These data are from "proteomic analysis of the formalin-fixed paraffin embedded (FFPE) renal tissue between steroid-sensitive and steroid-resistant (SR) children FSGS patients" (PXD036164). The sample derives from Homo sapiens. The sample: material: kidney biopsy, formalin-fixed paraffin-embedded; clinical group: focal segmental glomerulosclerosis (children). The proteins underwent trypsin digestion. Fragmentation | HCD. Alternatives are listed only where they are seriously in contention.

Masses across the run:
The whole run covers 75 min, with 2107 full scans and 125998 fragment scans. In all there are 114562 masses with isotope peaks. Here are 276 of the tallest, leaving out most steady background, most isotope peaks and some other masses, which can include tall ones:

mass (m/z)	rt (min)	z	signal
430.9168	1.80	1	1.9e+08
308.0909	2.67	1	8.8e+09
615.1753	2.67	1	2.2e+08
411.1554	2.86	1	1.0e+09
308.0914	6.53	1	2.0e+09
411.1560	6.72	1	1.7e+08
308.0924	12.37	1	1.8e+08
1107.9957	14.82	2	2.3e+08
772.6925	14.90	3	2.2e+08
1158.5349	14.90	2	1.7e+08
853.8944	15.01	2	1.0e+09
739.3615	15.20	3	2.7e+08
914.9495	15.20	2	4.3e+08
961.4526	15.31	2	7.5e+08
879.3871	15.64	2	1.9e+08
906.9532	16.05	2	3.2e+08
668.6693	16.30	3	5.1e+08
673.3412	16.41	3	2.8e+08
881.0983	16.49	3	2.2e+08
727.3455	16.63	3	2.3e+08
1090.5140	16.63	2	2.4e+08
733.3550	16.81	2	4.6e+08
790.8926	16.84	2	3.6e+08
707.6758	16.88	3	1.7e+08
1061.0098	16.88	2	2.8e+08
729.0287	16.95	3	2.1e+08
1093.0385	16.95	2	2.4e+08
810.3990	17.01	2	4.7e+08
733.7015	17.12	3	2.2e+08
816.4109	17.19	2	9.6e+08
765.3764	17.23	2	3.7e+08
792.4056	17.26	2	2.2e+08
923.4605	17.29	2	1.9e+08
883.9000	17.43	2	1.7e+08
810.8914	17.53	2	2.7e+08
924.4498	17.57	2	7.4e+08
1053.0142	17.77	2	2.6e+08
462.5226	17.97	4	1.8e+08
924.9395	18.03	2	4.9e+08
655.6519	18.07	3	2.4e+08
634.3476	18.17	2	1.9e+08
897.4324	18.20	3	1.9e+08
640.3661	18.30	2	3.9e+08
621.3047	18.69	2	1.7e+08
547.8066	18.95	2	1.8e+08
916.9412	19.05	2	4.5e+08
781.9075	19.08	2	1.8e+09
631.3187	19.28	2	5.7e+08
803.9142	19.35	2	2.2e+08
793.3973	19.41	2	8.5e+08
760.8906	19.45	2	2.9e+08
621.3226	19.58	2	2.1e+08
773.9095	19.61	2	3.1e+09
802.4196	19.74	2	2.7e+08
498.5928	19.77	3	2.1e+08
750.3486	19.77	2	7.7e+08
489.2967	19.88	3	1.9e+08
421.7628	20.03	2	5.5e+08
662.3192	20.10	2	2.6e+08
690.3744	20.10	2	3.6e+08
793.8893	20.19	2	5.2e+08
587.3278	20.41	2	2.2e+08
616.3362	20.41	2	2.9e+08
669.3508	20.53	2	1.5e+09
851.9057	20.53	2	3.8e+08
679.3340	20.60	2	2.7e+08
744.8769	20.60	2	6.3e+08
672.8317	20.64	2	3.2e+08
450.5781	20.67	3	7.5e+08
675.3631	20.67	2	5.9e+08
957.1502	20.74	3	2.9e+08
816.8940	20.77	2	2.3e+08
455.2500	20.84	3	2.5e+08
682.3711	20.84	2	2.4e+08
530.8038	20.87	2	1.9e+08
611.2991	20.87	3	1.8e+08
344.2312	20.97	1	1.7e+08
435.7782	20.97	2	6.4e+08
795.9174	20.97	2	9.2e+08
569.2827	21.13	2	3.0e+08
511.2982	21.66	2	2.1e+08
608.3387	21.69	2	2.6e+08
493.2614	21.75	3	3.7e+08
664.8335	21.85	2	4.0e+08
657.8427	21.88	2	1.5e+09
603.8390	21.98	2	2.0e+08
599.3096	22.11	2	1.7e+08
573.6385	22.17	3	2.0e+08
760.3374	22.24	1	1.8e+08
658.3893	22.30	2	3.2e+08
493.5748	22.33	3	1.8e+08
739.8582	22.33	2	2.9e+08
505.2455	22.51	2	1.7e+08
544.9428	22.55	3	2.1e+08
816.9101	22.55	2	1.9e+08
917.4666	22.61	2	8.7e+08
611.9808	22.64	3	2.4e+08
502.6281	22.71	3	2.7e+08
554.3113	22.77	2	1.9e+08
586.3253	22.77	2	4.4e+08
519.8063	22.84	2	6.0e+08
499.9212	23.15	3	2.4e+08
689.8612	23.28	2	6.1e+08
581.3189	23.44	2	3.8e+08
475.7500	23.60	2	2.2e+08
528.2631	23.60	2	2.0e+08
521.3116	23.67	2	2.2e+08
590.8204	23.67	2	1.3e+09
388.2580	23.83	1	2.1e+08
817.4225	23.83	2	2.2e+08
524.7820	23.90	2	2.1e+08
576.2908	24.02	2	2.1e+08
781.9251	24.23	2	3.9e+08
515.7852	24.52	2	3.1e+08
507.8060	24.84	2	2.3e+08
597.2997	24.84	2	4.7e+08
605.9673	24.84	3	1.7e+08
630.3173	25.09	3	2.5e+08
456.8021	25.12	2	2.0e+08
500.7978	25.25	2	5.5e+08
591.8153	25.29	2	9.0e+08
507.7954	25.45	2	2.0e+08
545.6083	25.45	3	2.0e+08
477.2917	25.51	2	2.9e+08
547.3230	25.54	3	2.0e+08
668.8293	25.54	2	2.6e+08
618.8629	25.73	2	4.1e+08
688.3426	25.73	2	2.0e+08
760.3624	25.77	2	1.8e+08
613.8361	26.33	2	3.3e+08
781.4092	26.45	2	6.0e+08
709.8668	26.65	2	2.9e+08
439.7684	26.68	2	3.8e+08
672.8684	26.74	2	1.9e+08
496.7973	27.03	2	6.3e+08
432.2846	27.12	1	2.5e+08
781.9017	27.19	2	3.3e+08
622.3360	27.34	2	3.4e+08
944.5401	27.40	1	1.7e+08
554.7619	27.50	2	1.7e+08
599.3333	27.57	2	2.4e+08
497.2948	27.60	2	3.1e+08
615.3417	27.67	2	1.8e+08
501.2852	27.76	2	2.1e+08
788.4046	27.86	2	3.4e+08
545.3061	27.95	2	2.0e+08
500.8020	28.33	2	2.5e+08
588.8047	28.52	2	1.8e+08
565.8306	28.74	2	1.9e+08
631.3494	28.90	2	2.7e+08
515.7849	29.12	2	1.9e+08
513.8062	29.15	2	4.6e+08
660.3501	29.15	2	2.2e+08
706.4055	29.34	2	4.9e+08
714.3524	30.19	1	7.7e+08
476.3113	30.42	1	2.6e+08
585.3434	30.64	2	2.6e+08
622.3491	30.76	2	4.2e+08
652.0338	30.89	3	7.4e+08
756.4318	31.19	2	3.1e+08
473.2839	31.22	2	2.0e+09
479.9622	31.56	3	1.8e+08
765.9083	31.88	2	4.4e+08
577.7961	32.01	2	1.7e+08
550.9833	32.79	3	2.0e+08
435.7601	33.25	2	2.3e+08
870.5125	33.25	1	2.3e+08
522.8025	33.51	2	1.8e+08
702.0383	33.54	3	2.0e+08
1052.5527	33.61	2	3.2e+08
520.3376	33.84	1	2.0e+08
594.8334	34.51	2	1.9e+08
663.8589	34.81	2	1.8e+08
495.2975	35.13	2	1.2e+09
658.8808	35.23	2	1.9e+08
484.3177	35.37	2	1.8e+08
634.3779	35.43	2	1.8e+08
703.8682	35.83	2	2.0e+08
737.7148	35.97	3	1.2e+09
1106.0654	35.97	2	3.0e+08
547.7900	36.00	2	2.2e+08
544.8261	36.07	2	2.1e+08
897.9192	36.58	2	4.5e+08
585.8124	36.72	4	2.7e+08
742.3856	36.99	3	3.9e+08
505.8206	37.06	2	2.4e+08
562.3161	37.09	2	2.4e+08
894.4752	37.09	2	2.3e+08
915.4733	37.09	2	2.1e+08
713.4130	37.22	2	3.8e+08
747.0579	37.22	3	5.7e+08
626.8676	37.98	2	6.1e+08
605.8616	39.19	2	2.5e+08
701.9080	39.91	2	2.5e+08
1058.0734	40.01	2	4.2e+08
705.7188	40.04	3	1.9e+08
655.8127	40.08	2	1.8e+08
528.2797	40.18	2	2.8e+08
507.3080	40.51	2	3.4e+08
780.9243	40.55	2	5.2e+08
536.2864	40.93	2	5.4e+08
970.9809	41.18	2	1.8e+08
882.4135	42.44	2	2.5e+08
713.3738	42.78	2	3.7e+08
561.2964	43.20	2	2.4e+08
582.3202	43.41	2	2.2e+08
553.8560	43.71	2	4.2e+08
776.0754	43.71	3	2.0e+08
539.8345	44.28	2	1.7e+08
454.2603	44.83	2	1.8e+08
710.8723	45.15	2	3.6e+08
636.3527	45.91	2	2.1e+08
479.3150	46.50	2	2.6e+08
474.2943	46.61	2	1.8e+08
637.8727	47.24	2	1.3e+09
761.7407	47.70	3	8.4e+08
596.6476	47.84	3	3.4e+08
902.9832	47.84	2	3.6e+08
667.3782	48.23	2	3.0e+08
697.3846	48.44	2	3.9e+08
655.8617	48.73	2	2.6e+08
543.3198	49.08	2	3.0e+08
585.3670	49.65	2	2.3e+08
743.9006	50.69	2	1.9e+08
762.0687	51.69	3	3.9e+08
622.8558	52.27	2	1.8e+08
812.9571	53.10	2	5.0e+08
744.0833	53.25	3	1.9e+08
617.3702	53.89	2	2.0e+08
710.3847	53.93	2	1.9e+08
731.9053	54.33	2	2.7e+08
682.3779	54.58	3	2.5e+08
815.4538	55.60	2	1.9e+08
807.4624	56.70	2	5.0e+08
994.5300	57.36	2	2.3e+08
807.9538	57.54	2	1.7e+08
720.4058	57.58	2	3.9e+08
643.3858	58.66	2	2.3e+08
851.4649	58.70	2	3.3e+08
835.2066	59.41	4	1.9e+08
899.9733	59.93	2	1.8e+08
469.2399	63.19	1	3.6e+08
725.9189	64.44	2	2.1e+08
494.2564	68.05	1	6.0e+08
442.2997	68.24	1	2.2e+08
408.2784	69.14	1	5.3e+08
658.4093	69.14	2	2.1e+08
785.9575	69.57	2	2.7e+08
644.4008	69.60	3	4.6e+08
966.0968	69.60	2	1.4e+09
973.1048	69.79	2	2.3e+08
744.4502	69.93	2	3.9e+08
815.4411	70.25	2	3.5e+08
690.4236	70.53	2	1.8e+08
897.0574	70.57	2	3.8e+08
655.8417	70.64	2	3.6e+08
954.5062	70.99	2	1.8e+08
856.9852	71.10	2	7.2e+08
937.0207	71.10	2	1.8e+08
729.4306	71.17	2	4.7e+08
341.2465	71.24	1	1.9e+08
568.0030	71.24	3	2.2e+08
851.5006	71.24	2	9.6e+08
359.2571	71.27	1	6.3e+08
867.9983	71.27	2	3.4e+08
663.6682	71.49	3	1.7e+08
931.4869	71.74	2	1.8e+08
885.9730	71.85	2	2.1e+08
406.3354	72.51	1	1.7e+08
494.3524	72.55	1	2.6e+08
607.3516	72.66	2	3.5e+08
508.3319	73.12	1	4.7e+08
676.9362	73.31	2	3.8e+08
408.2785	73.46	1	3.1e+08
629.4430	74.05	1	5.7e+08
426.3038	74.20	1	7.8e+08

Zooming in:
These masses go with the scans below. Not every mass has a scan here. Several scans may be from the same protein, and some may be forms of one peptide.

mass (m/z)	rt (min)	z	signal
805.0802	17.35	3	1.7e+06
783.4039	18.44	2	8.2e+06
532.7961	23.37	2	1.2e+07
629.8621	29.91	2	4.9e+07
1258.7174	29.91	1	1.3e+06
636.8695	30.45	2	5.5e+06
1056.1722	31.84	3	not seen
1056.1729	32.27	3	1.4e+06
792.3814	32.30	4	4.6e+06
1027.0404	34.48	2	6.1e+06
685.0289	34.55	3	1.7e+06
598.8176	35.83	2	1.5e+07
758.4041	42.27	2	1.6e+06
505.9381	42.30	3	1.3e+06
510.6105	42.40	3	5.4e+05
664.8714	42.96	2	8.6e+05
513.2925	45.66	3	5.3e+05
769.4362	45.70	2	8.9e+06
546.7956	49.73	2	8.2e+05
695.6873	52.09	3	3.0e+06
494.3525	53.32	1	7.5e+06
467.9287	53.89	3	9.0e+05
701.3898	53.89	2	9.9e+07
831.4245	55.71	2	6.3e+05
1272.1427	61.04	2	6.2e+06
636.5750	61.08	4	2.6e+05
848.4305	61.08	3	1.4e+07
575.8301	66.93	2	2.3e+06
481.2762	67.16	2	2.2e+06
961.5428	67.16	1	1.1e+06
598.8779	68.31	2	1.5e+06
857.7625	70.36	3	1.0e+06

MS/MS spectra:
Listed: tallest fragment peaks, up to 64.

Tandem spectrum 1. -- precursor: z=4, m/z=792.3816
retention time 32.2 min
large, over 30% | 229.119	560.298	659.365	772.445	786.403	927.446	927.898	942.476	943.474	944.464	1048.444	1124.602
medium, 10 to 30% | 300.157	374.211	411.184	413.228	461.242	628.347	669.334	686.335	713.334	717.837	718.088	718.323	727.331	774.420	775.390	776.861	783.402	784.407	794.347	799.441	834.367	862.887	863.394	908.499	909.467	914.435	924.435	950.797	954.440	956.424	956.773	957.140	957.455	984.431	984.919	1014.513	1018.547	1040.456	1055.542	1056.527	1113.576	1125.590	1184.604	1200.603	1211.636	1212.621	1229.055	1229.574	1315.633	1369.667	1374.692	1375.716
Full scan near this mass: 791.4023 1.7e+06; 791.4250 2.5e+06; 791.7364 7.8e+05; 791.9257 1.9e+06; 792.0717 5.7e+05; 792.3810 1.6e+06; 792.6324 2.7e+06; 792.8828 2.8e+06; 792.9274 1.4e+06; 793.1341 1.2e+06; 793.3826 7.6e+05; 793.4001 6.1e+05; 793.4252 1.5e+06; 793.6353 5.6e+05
Likeliest peptide: DLAPPSEPSESFQEHTVDGENQIVFTHR [strong]
What each peak is:
229.119,b2+
300.157,b3+
413.228,y3+
560.298,y4+
659.365,y5+
686.335,y17+++
772.445,y6+
1125.590,y9-H2O+
1200.603,y10+
1315.633,y11+

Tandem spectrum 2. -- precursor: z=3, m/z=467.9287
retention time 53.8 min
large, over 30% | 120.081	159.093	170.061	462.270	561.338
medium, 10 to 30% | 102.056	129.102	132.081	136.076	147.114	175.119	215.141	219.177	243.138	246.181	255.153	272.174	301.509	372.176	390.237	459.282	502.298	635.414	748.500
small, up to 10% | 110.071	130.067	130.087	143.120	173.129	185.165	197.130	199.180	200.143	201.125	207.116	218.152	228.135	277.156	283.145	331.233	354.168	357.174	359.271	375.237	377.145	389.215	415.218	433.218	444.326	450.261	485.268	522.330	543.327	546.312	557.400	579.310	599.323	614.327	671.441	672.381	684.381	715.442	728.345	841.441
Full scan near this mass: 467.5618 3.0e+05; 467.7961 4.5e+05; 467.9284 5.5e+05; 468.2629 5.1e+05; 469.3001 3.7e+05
Likeliest peptide: LEELENLVSSLR [very strong]
What each peak is:
102.056,imm. E
175.119,y1+
215.141,a2+
243.138,b2+
354.168,b3-H2O+
372.176,b3+
375.237,y3+
450.261,y8-H2O++
462.270,y4+
485.268,b4+
543.327,y5-H2O+
561.338,y5+
728.345,b6+
841.441,b7+

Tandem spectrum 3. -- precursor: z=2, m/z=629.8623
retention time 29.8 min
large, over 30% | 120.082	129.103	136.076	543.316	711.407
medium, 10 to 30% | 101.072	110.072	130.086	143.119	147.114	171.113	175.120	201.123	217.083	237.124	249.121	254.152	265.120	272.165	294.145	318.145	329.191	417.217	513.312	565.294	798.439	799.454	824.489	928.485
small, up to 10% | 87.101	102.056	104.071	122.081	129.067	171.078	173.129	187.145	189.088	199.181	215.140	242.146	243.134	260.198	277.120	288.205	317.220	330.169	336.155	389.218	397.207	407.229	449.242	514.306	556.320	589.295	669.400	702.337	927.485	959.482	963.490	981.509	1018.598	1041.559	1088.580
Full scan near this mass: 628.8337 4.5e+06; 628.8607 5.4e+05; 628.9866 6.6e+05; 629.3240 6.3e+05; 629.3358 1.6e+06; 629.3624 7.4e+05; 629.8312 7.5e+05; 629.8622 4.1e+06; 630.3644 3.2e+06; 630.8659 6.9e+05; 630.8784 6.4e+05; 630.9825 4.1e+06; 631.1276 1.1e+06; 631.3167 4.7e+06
Likeliest peptide: VATYLPAPEGLK [very strong]
What each peak is:
102.056,imm. E
129.103,y1-H2O+
130.086,y1-NH3+
136.076,imm. Y
143.119,a2+
147.114,y1+
171.113,b2+
254.152,b3-H2O+
260.198,y2+
272.165,b3+
317.220,y3+
318.145,internal ATY-H2O
336.155,internal ATY
397.207,internal PEGL
417.217,b4-H2O+
449.242,internal ATYL
543.316,y5+
711.407,y7+
824.489,y8+
981.509,b10-H2O+

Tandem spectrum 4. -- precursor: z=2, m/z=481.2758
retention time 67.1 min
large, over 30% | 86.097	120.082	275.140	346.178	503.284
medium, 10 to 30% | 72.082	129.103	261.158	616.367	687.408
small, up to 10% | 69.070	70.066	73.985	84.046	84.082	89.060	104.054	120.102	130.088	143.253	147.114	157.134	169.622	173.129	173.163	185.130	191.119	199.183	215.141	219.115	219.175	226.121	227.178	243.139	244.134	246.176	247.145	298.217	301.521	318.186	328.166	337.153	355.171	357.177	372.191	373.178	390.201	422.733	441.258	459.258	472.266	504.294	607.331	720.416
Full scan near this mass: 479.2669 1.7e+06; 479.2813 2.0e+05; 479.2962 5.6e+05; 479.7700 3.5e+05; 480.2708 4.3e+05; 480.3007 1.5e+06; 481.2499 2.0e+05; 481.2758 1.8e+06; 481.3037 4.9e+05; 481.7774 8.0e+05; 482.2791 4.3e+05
Likeliest peptide: [+27.9949]-VFAILENK [strong]
What each peak is:
72.082,imm. V
84.046,imm. E-H2O
84.082,imm. K-NH3
86.097,imm. L/I
120.082,imm. F
129.103,y1-H2O+
130.088,y1-NH3+
147.114,y1+
157.134,internal AI-CO
185.130,internal AI
191.119,internal FA-CO
199.183,internal IL-CO
219.115,internal FA
227.178,internal IL
243.139,y4-H2O++
247.145,a2+
261.158,y2+
275.140,b2+
318.186,a3+
328.166,b3-H2O+
346.178,b3+
357.177,internal LEN
372.191,y3-H2O+
373.178,y3-NH3+
390.201,y3+
441.258,b4-H2O+
459.258,b4+
472.266,precursor-H2O++
503.284,y4+
616.367,y5+
687.408,y6+

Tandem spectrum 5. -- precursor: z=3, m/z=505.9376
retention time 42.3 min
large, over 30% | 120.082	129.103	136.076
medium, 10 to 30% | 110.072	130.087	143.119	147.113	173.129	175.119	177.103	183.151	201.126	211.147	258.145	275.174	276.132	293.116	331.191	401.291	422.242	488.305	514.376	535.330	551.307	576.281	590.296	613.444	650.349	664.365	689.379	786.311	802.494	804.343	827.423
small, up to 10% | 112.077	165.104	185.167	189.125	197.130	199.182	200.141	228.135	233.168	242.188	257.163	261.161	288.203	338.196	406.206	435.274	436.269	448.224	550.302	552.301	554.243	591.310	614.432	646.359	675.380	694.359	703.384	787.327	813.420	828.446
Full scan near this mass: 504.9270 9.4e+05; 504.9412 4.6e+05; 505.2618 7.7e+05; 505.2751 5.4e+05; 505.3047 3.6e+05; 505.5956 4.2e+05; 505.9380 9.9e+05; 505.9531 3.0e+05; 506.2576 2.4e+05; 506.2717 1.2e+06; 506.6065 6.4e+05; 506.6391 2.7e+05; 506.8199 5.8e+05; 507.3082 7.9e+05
Likeliest peptide: GFKDQIYEIFQK [strong]
What each peak is:
120.082,imm. F
129.103,y1-H2O+
130.087,y1-NH3+
136.076,imm. Y
147.113,y1+
177.103,a2+
257.163,y2-H2O+
258.145,y2-NH3+
275.174,y2+
422.242,y3+
448.224,b4+
535.330,y4+
576.281,b5+
646.359,y5-H2O+
664.365,y5+
827.423,y6+

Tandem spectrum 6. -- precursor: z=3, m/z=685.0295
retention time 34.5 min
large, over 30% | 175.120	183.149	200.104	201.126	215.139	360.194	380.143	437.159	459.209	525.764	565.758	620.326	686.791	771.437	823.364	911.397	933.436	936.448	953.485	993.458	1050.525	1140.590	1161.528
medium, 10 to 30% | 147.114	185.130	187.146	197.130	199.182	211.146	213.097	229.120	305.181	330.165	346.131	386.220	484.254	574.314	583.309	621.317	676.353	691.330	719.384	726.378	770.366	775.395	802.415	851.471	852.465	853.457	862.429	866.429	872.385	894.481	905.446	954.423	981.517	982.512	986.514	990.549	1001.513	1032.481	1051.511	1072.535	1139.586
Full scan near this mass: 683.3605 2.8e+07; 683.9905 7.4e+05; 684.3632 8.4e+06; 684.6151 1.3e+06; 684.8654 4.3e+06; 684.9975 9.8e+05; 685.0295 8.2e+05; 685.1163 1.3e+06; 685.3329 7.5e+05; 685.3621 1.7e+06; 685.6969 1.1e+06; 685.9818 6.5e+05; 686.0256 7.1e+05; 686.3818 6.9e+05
Likeliest peptide: ITYVPITGGTPSM[+15.9949]VTVDGTK [strong]
What each peak is:
147.114,y1+
187.146,a2+
197.130,b2-H2O+
215.139,b2+
305.181,y3+
360.194,y7++
525.764,y10++
574.314,b5+
620.326,y6+
719.384,y7+
866.429,y8+
936.448,y9-NH3+
986.514,y10-CH4SO+
1050.525,y10+

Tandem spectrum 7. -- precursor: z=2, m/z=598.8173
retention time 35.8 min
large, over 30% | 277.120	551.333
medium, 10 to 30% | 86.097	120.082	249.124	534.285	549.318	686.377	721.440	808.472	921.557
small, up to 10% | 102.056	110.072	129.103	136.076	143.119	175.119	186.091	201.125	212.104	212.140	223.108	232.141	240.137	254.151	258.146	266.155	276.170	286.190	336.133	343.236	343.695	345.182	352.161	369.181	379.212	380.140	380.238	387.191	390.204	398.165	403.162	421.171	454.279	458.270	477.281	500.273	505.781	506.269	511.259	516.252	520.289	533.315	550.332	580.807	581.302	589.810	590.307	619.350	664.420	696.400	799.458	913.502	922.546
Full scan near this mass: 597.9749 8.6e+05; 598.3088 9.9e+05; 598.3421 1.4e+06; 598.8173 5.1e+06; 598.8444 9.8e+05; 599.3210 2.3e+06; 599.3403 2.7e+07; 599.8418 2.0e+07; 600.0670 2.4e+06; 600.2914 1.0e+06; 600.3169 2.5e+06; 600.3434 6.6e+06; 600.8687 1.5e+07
Likeliest peptide: [+27.9949]-TGPNLHGLFGR [strong]
What each peak is:
86.097,imm. L/I
102.056,a1+
110.072,imm. H
120.082,imm. F
175.119,y1+
232.141,y2+
343.695,y6++
379.212,y3+
398.165,b4+
505.781,y9++
511.259,b5+
534.285,y10++
549.318,y5+
589.810,precursor-H2O++
590.307,precursor-NH3++
686.377,y6+
799.458,y7+
913.502,y8+

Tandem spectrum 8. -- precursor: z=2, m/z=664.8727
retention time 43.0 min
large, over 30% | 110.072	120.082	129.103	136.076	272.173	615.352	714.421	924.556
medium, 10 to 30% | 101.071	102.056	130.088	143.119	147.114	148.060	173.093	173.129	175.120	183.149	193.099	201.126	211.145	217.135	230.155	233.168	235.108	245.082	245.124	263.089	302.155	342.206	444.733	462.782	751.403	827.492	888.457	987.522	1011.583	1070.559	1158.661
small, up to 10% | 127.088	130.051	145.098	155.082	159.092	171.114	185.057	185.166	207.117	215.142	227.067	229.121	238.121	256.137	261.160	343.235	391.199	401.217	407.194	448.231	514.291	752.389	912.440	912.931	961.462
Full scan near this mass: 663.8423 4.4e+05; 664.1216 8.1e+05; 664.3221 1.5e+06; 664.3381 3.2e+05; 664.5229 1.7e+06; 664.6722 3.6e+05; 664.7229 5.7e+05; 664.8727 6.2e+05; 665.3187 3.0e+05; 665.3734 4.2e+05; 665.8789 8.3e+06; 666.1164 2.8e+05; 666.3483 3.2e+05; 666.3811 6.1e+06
Likeliest peptide: [+27.9949]-TVIVHGFTLGEK [moderate]
What each peak is:
102.056,a1+
110.072,imm. H
120.082,imm. F
129.103,y1-H2O+
130.051,b1+
130.088,y1-NH3+
147.114,y1+
201.126,a2+
229.121,b2+
342.206,b3+
444.733,y8++
751.403,y7+
888.457,y8+
987.522,y9+

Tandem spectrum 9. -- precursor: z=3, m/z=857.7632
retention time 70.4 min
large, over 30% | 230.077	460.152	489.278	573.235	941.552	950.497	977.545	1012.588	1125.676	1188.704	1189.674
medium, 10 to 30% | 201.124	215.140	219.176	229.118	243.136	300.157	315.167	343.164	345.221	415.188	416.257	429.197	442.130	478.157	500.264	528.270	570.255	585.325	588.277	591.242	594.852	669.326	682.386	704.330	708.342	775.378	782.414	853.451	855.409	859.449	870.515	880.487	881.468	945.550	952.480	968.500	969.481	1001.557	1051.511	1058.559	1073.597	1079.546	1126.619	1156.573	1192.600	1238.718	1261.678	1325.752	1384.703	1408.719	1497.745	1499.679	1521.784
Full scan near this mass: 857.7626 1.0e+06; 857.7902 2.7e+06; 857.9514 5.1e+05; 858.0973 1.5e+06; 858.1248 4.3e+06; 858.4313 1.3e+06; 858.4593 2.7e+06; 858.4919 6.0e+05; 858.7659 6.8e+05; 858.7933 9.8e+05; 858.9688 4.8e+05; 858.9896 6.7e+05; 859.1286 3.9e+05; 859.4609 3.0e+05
Likeliest peptide: [+27.9949]-TVSGNTVEYALTDLEPATEYTLR [very weak]
What each peak is:
201.124,a2+
229.118,b2+
570.255,b6-H2O+
588.277,b6+
669.326,b7-H2O+
782.414,y6+
853.451,y7+
950.497,y8+
1079.546,y9+
1192.600,y10+
1408.719,y12+
1521.784,y13+

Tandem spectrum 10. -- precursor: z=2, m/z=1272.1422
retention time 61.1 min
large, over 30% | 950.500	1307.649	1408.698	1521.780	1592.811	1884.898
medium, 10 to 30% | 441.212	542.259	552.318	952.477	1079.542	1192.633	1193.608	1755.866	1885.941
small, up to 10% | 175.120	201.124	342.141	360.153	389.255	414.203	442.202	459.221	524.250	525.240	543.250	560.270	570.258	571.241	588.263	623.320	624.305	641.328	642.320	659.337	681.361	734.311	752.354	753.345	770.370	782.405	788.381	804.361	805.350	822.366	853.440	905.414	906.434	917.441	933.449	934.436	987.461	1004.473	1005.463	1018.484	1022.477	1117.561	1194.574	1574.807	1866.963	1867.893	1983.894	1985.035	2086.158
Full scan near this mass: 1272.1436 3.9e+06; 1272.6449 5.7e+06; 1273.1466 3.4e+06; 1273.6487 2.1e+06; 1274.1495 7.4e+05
Likeliest peptide: TVSGNTVEYALTDLEPATEYTLR [very strong]
What each peak is:
175.120,y1+
201.124,b2+
360.153,internal SGNT
389.255,y3+
441.212,b5-H2O+
442.202,b5-NH3+
459.221,b5+
542.259,b6-H2O+
543.250,b6-NH3+
552.318,y4+
560.270,b6+
641.328,b7-H2O+
642.320,b7-NH3+
659.337,b7+
681.361,y5+
770.370,b8-H2O+
782.405,y6+
788.381,b8+
853.440,y7+
933.449,b9-H2O+
950.500,y8+
1004.473,b10-H2O+
1005.463,b10-NH3+
1022.477,b10+
1079.542,y9+
1117.561,b11-H2O+
1192.633,y10+
1307.649,y11+
1408.698,y12+
1521.780,y13+
1574.807,y14-H2O+
1592.811,y14+
1755.866,y15+
1867.893,y16-NH3+
1884.898,y16+

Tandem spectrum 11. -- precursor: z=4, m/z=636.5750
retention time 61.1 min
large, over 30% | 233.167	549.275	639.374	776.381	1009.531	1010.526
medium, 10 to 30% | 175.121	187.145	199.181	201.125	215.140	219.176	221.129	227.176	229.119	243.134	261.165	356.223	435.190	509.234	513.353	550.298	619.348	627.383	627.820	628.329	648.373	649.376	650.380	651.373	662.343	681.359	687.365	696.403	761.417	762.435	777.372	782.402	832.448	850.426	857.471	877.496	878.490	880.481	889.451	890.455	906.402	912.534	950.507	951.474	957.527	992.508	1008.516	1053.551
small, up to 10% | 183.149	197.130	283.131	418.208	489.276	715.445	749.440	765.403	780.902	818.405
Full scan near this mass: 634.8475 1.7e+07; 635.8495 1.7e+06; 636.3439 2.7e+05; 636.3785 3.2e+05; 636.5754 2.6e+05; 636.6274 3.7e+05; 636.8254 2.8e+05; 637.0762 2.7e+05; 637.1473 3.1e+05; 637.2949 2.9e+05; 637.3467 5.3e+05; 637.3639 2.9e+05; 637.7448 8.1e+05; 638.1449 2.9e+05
The same neutral mass as scan 10, at another charge and at about the same time. Recurring here: that scan's b2+, y1+, y5+, y6+ and y8+.
Likeliest peptide: TVSGNTVEYALTDLEPATEYTLR [strong]
What each peak is:
175.121,y1+
201.125,b2+
681.359,y5+
782.402,y6+
950.507,y8+
992.508,y17++

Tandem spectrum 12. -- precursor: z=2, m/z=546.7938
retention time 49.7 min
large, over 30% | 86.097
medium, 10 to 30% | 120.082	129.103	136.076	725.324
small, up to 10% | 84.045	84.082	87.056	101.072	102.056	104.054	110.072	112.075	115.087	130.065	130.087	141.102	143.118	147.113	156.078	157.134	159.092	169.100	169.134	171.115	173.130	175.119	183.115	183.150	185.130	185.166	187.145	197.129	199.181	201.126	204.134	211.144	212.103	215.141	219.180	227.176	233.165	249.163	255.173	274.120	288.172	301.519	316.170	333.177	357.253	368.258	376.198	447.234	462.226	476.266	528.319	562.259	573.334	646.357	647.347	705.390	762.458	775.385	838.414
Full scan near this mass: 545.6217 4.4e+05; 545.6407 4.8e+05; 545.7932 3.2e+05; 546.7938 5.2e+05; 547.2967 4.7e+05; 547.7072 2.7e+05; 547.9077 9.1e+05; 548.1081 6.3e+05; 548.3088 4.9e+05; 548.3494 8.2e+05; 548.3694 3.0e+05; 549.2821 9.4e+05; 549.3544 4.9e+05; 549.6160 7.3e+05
Likeliest peptide: [+27.9949]-LLIYDASNR [strong]
What each peak is:
86.097,imm. L/I
87.056,imm. N
136.076,imm. Y
175.119,y1+
227.176,a2+
255.173,b2+
368.258,b3+
376.198,y3+
447.234,y4+
562.259,y5+
646.357,b5+
725.324,y6+
838.414,y7+

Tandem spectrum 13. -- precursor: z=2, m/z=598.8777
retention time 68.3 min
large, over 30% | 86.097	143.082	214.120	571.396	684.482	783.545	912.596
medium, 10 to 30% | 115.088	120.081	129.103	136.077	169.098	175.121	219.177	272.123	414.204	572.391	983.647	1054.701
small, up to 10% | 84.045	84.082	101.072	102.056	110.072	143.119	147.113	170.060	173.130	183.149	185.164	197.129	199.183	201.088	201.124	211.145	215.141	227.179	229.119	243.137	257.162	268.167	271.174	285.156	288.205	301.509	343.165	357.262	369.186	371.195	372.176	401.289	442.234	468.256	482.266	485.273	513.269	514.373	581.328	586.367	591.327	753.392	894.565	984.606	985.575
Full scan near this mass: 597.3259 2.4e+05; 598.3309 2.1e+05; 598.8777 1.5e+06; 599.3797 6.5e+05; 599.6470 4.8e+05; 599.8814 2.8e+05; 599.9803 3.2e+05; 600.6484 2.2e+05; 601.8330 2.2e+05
Likeliest peptide: AAAAEVLGLILR [very strong]
What each peak is:
84.045,imm. E-H2O
86.097,imm. L/I
102.056,imm. E
115.088,a2+
143.082,b2+
175.121,y1+
199.183,internal LI-CO
201.088,internal AE
201.124,internal EV-CO
214.120,b3+
227.179,internal LI
229.119,internal EV
257.162,a4+
271.174,y2-NH3+
272.123,internal AAE
285.156,b4+
288.205,y2+
343.165,internal AAAE
371.195,internal AAEV
401.289,y3+
414.204,b5+
485.273,a6+
513.269,b6+
514.373,y4+
571.396,y5+
684.482,y6+
783.545,y7+
912.596,y8+

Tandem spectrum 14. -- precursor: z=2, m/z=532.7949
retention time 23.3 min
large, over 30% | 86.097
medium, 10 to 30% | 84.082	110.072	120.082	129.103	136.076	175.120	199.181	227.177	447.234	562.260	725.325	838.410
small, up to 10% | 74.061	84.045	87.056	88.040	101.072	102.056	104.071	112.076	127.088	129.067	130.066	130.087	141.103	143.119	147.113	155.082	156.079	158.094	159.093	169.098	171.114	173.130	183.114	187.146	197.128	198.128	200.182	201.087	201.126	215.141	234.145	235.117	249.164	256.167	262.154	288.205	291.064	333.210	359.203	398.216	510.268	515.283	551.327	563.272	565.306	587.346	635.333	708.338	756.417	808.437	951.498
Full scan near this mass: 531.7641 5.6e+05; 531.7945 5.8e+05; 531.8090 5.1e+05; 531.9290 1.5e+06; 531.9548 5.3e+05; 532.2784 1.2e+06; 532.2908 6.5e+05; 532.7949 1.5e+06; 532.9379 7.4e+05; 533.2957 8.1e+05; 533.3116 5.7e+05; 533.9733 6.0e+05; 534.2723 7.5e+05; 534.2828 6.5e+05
Against scan 12, this peptide measures about 28.00 Da lighter. Recurring here: that scan's y1+, y4+, y5+, y6+ and y7+. Moved by the same mass: scan 12's b2+ to 227.177.
Likeliest peptide: LLIYDASNR [very strong]
What each peak is:
86.097,imm. L/I
87.056,imm. N
88.040,imm. D
136.076,imm. Y
158.094,y1-NH3+
175.120,y1+
199.181,a2+
227.177,b2+
447.234,y4+
562.260,y5+
725.325,y6+
838.410,y7+
951.498,y8+

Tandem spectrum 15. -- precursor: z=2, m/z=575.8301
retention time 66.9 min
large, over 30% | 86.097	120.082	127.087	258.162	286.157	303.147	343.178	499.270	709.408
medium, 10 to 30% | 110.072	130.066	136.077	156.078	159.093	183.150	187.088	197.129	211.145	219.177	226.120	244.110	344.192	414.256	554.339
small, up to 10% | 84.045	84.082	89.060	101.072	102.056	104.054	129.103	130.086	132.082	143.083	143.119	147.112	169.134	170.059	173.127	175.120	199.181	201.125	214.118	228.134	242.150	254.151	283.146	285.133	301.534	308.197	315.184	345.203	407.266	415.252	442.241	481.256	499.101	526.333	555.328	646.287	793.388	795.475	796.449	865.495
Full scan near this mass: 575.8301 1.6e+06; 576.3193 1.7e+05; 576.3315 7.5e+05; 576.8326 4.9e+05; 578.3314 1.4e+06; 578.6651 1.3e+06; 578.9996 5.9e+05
Likeliest peptide: VWGVPIPVFH [very strong]
What each peak is:
86.097,imm. L/I
110.072,imm. H
120.082,imm. F
156.078,y1+
159.093,imm. W
169.134,internal VP-CO
183.150,internal PI-CO
197.129,internal VP
211.145,internal PI
244.110,internal WG
254.151,internal GVP
258.162,a2+
286.157,b2+
303.147,y2+
308.197,internal PIP
315.184,a3+
343.178,b3+
407.266,internal VPIP
442.241,b4+
481.256,y4-H2O+
499.270,y4+
554.339,internal PIPVF
709.408,y6+
865.495,y8+

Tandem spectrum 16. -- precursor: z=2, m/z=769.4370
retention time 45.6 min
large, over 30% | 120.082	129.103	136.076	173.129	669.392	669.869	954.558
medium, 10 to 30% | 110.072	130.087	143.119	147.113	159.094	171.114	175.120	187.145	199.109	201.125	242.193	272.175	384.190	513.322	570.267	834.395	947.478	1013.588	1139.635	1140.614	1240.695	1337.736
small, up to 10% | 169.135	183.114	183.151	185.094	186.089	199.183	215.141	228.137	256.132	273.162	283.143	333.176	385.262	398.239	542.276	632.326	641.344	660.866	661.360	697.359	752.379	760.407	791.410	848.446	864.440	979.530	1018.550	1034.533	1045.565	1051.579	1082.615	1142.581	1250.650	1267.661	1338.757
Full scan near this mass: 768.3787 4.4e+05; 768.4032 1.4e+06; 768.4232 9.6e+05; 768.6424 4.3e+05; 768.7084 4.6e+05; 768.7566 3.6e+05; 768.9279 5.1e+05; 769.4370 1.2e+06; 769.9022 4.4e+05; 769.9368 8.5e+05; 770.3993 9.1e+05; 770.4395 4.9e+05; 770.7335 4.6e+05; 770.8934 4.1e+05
Likeliest peptide: SLPTGQWVGVQLPR [very strong]
What each peak is:
159.094,imm. W
173.129,a2+
175.120,y1+
183.114,b2-H2O+
201.125,b2+
256.132,internal PTG
272.175,y2+
384.190,internal PTGQ
385.262,y3+
513.322,y4+
570.267,internal PTGQW
660.866,y12-NH3++
669.392,y6+
752.379,b7-H2O+
954.558,y8+
1082.615,y9+
1139.635,y10+
1240.695,y11+
1337.736,y12+

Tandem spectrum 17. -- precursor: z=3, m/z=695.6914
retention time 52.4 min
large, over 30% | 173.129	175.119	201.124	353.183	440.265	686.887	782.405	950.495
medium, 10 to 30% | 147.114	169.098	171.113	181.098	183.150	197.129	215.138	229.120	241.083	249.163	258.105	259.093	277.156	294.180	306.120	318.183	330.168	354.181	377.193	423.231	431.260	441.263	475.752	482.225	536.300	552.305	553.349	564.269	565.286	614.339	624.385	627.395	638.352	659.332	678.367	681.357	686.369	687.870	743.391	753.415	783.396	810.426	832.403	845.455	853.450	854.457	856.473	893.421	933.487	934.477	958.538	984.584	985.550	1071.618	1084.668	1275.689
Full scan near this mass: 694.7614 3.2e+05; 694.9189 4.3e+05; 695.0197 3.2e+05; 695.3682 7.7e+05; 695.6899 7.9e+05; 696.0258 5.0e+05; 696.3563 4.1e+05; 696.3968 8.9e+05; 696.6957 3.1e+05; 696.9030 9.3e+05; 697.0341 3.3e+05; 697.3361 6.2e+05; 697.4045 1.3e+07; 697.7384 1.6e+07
Compared with scan 10, the neutral mass is about 458.22 Da lighter. The peaks in common include scan 10's b2+, y1+, y5+, y6+, y7+ and y8+. Shifted by that mass: scan 10's b8+ to 330.168 (b3+ here), b10+ to 564.269 (b5+ here).
Likeliest peptide: TVEYALTDLEPATEYTLR [very strong]
What each peak is:
173.129,a2+
175.119,y1+
201.124,b2+
330.168,b3+
475.752,y8++
564.269,b5+
681.357,y5+
782.405,y6+
853.450,y7+
893.421,b8+
950.495,y8+

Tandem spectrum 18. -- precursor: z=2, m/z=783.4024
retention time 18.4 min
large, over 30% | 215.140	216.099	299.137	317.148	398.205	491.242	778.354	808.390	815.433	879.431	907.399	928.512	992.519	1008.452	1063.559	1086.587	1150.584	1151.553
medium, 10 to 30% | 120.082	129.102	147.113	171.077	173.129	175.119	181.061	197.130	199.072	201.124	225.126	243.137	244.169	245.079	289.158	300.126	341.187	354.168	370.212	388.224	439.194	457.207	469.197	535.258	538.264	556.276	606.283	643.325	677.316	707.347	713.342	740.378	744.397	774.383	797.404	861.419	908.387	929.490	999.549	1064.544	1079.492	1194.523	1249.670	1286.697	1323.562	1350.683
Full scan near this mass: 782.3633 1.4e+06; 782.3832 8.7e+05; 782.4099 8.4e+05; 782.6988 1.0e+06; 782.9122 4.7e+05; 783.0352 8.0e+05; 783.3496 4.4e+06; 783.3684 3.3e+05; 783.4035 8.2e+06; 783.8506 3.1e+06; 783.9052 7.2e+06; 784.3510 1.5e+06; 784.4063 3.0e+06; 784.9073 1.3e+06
Likeliest peptide: SQTVSAIATTAM[+15.9949]GSPK [very strong]
What each peak is:
129.102,y1-H2O+
147.113,y1+
173.129,internal TV-CO
199.072,b2-NH3+
201.124,internal TV
216.099,b2+
244.169,y2+
289.158,a3+
299.137,b3-H2O+
300.126,b3-NH3+
317.148,b3+
370.212,y4-H2O+
388.224,y4+
398.205,b4-H2O+
535.258,y5+
556.276,b6-H2O+
606.283,y6+
707.347,y7+
744.397,y8-CH4SO+
774.383,precursor-H2O++
808.390,y8+
815.433,y9-CH4SO+
861.419,y9-H2O+
879.431,y9+
928.512,y10-CH4SO+
992.519,y10+
999.549,y11-CH4SO+
1063.559,y11+
1086.587,y12-CH4SO+
1150.584,y12+
1249.670,y13+
1286.697,y14-CH4SO+
1350.683,y14+

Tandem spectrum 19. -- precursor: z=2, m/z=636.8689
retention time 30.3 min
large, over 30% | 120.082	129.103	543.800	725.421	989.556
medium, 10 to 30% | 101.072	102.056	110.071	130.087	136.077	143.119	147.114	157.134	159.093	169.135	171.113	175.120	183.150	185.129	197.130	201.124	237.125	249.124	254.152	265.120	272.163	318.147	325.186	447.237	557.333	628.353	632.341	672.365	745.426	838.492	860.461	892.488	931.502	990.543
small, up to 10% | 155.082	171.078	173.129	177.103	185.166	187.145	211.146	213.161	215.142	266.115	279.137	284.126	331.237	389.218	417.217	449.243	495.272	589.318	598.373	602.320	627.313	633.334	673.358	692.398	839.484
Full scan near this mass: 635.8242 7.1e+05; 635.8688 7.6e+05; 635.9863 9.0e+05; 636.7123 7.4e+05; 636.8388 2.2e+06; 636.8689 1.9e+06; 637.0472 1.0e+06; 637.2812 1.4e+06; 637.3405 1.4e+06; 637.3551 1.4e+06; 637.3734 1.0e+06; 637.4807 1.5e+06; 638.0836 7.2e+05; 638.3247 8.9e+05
Compared with scan 3, the neutral mass is about 14.01 Da heavier. Shared peaks include that scan's b2+, b3+ and y1+. Moved by the same mass: that scan's y5+ to 557.333, y7+ to 725.421.
Likeliest peptide: VATYLPAPE[+14.0157]GLK [weak]
What each peak is:
129.103,y1-H2O+
130.087,y1-NH3+
136.077,imm. Y
143.119,a2+
147.114,y1+
171.113,b2+
254.152,b3-H2O+
272.163,b3+
417.217,b4-H2O+
449.243,internal ATYL
557.333,y5+
628.353,precursor-NH3++
725.421,y7+

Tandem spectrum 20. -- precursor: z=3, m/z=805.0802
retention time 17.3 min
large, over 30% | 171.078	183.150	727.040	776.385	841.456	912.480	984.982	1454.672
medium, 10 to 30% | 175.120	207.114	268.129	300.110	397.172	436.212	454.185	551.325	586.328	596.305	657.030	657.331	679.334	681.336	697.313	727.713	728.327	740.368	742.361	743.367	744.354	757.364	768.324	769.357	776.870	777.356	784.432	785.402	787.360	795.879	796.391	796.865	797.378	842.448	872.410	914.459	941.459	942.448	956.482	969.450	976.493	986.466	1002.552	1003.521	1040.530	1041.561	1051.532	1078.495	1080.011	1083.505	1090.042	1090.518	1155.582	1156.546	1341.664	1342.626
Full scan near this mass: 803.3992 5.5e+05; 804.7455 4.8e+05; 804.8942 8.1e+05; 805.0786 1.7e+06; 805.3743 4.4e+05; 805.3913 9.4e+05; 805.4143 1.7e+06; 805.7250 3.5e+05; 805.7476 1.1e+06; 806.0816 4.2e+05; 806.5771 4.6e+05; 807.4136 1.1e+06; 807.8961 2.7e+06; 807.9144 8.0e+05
Likeliest peptide: YAPISGGDHAEVDVPK[+14.0157]SQQATTK [very weak]
What each peak is:
207.114,a2+
551.325,y10++
697.313,b14-H2O++
941.459,y18++
969.450,b10+
984.982,y19++
1002.552,y9+
1083.505,b21++
1090.042,y21++

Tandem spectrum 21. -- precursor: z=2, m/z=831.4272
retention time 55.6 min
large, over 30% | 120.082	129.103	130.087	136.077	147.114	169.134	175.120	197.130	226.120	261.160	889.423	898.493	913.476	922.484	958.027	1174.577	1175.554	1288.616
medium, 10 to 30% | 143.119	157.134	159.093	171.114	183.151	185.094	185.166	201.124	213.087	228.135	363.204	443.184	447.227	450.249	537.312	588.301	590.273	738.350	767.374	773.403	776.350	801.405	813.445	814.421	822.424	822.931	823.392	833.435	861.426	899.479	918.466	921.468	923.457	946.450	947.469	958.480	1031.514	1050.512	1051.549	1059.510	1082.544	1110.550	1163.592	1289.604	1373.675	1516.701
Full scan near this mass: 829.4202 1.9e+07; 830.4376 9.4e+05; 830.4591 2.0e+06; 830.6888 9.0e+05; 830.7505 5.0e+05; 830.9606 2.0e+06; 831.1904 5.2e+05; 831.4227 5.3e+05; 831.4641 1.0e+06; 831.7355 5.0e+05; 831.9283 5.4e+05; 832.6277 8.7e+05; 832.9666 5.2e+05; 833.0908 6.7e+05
Likeliest peptide: [+27.9949]-REEFWLGLDNLNK [very weak]
What each peak is:
120.082,imm. F
129.103,y1-H2O+
130.087,y1-NH3+
147.114,y1+
159.093,imm. W
261.160,y2+
443.184,b3+
773.403,y7+
776.350,b5+
822.424,precursor-H2O++
822.931,precursor-H2O++ iso1
861.426,a6+
889.423,b6+
946.450,b7+
1059.510,b8+
1174.577,b9+
1288.616,b10+

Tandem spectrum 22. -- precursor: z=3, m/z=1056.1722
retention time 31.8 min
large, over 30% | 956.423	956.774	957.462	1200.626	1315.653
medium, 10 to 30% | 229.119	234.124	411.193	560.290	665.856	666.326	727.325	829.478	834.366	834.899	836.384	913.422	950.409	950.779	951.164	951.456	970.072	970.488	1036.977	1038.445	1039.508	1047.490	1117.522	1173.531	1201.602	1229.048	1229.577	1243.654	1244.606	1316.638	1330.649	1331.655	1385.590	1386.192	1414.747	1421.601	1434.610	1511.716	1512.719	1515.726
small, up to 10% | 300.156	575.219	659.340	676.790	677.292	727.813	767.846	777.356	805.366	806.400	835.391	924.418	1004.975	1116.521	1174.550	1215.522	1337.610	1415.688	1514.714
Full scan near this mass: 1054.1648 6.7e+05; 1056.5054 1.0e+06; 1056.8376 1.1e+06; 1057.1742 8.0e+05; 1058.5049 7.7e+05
Same neutral mass as scan 1, at another charge and at about the same time. The peaks in common include scan 1's b2+, b3+, y4+, y10+ and y11+.
Likeliest peptide: DLAPPSEPSESFQEHTVDGENQIVFTHR [weak]
What each peak is:
229.119,b2+
300.156,b3+
560.290,y4+
1200.626,y10+
1315.653,y11+
1515.726,y13+

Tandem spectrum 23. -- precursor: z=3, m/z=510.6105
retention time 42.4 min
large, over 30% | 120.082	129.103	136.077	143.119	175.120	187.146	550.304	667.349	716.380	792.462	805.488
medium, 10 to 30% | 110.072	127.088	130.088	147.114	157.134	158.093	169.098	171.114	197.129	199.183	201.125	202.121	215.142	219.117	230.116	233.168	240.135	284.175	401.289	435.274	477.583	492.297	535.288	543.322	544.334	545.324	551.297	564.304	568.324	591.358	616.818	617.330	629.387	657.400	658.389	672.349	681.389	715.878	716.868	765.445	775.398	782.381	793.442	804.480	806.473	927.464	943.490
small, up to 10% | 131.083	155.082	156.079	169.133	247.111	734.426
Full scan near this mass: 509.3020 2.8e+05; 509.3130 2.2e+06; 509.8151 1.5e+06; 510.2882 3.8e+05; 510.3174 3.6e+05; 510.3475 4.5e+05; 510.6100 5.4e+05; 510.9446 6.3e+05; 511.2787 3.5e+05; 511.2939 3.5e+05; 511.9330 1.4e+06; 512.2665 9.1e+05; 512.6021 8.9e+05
Likeliest peptide: VPTYK[+14.0157]DYVDLFR [strong]
What each peak is:
120.082,imm. F
136.077,imm. Y
158.093,y1-NH3+
169.133,a2+
175.120,y1+
197.129,b2+
435.274,y3+
477.583,y11+++
535.288,y8++
550.304,y4+
616.818,y9++
667.349,y10++
715.878,y11++
716.380,y11++ iso1
782.381,internal PTYK[+14.0157]DY
927.464,y7+

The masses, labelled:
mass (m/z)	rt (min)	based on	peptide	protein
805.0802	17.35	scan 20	YAPISGGDHAEVDVPK[+14.0157]SQQATTK (only a guess)	TNC, if the peptide is right
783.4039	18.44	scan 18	SQTVSAIATTAM[+15.9949]GSPK	TNC
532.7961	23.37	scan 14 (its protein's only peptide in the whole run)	LLIYDASNR	IGKV3D-11 (or a close relative) (rests on one peptide)
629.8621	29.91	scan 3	VATYLPAPEGLK	TNC
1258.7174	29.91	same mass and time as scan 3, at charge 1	VATYLPAPEGLK	TNC
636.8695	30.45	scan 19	VATYLPAPE[+14.0157]GLK (uncertain)	TNC, if the peptide is right
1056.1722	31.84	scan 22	DLAPPSEPSESFQEHTVDGENQIVFTHR (uncertain)	TNC, if the peptide is right
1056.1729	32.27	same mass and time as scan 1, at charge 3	DLAPPSEPSESFQEHTVDGENQIVFTHR	TNC
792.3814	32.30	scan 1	DLAPPSEPSESFQEHTVDGENQIVFTHR	TNC
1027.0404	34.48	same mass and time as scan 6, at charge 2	ITYVPITGGTPSM[+15.9949]VTVDGTK	TNC
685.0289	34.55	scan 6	ITYVPITGGTPSM[+15.9949]VTVDGTK	TNC
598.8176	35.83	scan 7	[+27.9949]-TGPNLHGLFGR	CYCS
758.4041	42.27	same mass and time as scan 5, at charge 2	GFKDQIYEIFQK	EIF4A2
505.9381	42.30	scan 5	GFKDQIYEIFQK	EIF4A2
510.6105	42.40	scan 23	VPTYK[+14.0157]DYVDLFR	PRKDC
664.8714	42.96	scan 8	[+27.9949]-TVIVHGFTLGEK (uncertain)	IARS2, if the peptide is right
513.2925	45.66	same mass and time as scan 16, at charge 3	SLPTGQWVGVQLPR	TNC
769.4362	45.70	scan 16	SLPTGQWVGVQLPR	TNC
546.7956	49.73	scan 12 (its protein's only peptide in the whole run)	[+27.9949]-LLIYDASNR	IGKV3D-11 (or a close relative) (rests on one peptide)
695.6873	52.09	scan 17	TVEYALTDLEPATEYTLR	TNC
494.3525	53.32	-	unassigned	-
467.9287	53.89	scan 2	LEELENLVSSLR	TNC
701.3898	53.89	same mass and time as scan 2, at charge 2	LEELENLVSSLR	TNC
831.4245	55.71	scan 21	[+27.9949]-REEFWLGLDNLNK (only a guess)	TNC, if the peptide is right
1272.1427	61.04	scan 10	TVSGNTVEYALTDLEPATEYTLR	TNC
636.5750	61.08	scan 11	TVSGNTVEYALTDLEPATEYTLR	TNC
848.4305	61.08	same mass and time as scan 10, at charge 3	TVSGNTVEYALTDLEPATEYTLR	TNC
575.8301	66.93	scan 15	VWGVPIPVFH	IARS2
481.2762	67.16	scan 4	[+27.9949]-VFAILENK	TNC
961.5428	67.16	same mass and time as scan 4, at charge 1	[+27.9949]-VFAILENK	TNC
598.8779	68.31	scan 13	AAAAEVLGLILR	PRKDC
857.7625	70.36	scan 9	[+27.9949]-TVSGNTVEYALTDLEPATEYTLR (only a guess)	TNC, if the peptide is right

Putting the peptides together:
- Scans 1, 2, 3, 4, 6, 10, 11, 16, 17 and 18: 9 peptides of Tenascin (TNC, P24821). These scans cover residues 76-103, 126-137, 692-699, 708-719, 1020-1033, 1699-1714, 1742-1761 and 1844-1866 of its 2201 residues. Scans 9, 19, 20, 21 and 22 may belong here too.
- Scans 13 and 23: 2 peptides of DNA-dependent protein kinase catalytic subunit (PRKDC, P78527). These scans cover residues 521-532 and 2317-2328 of its 4128 residues.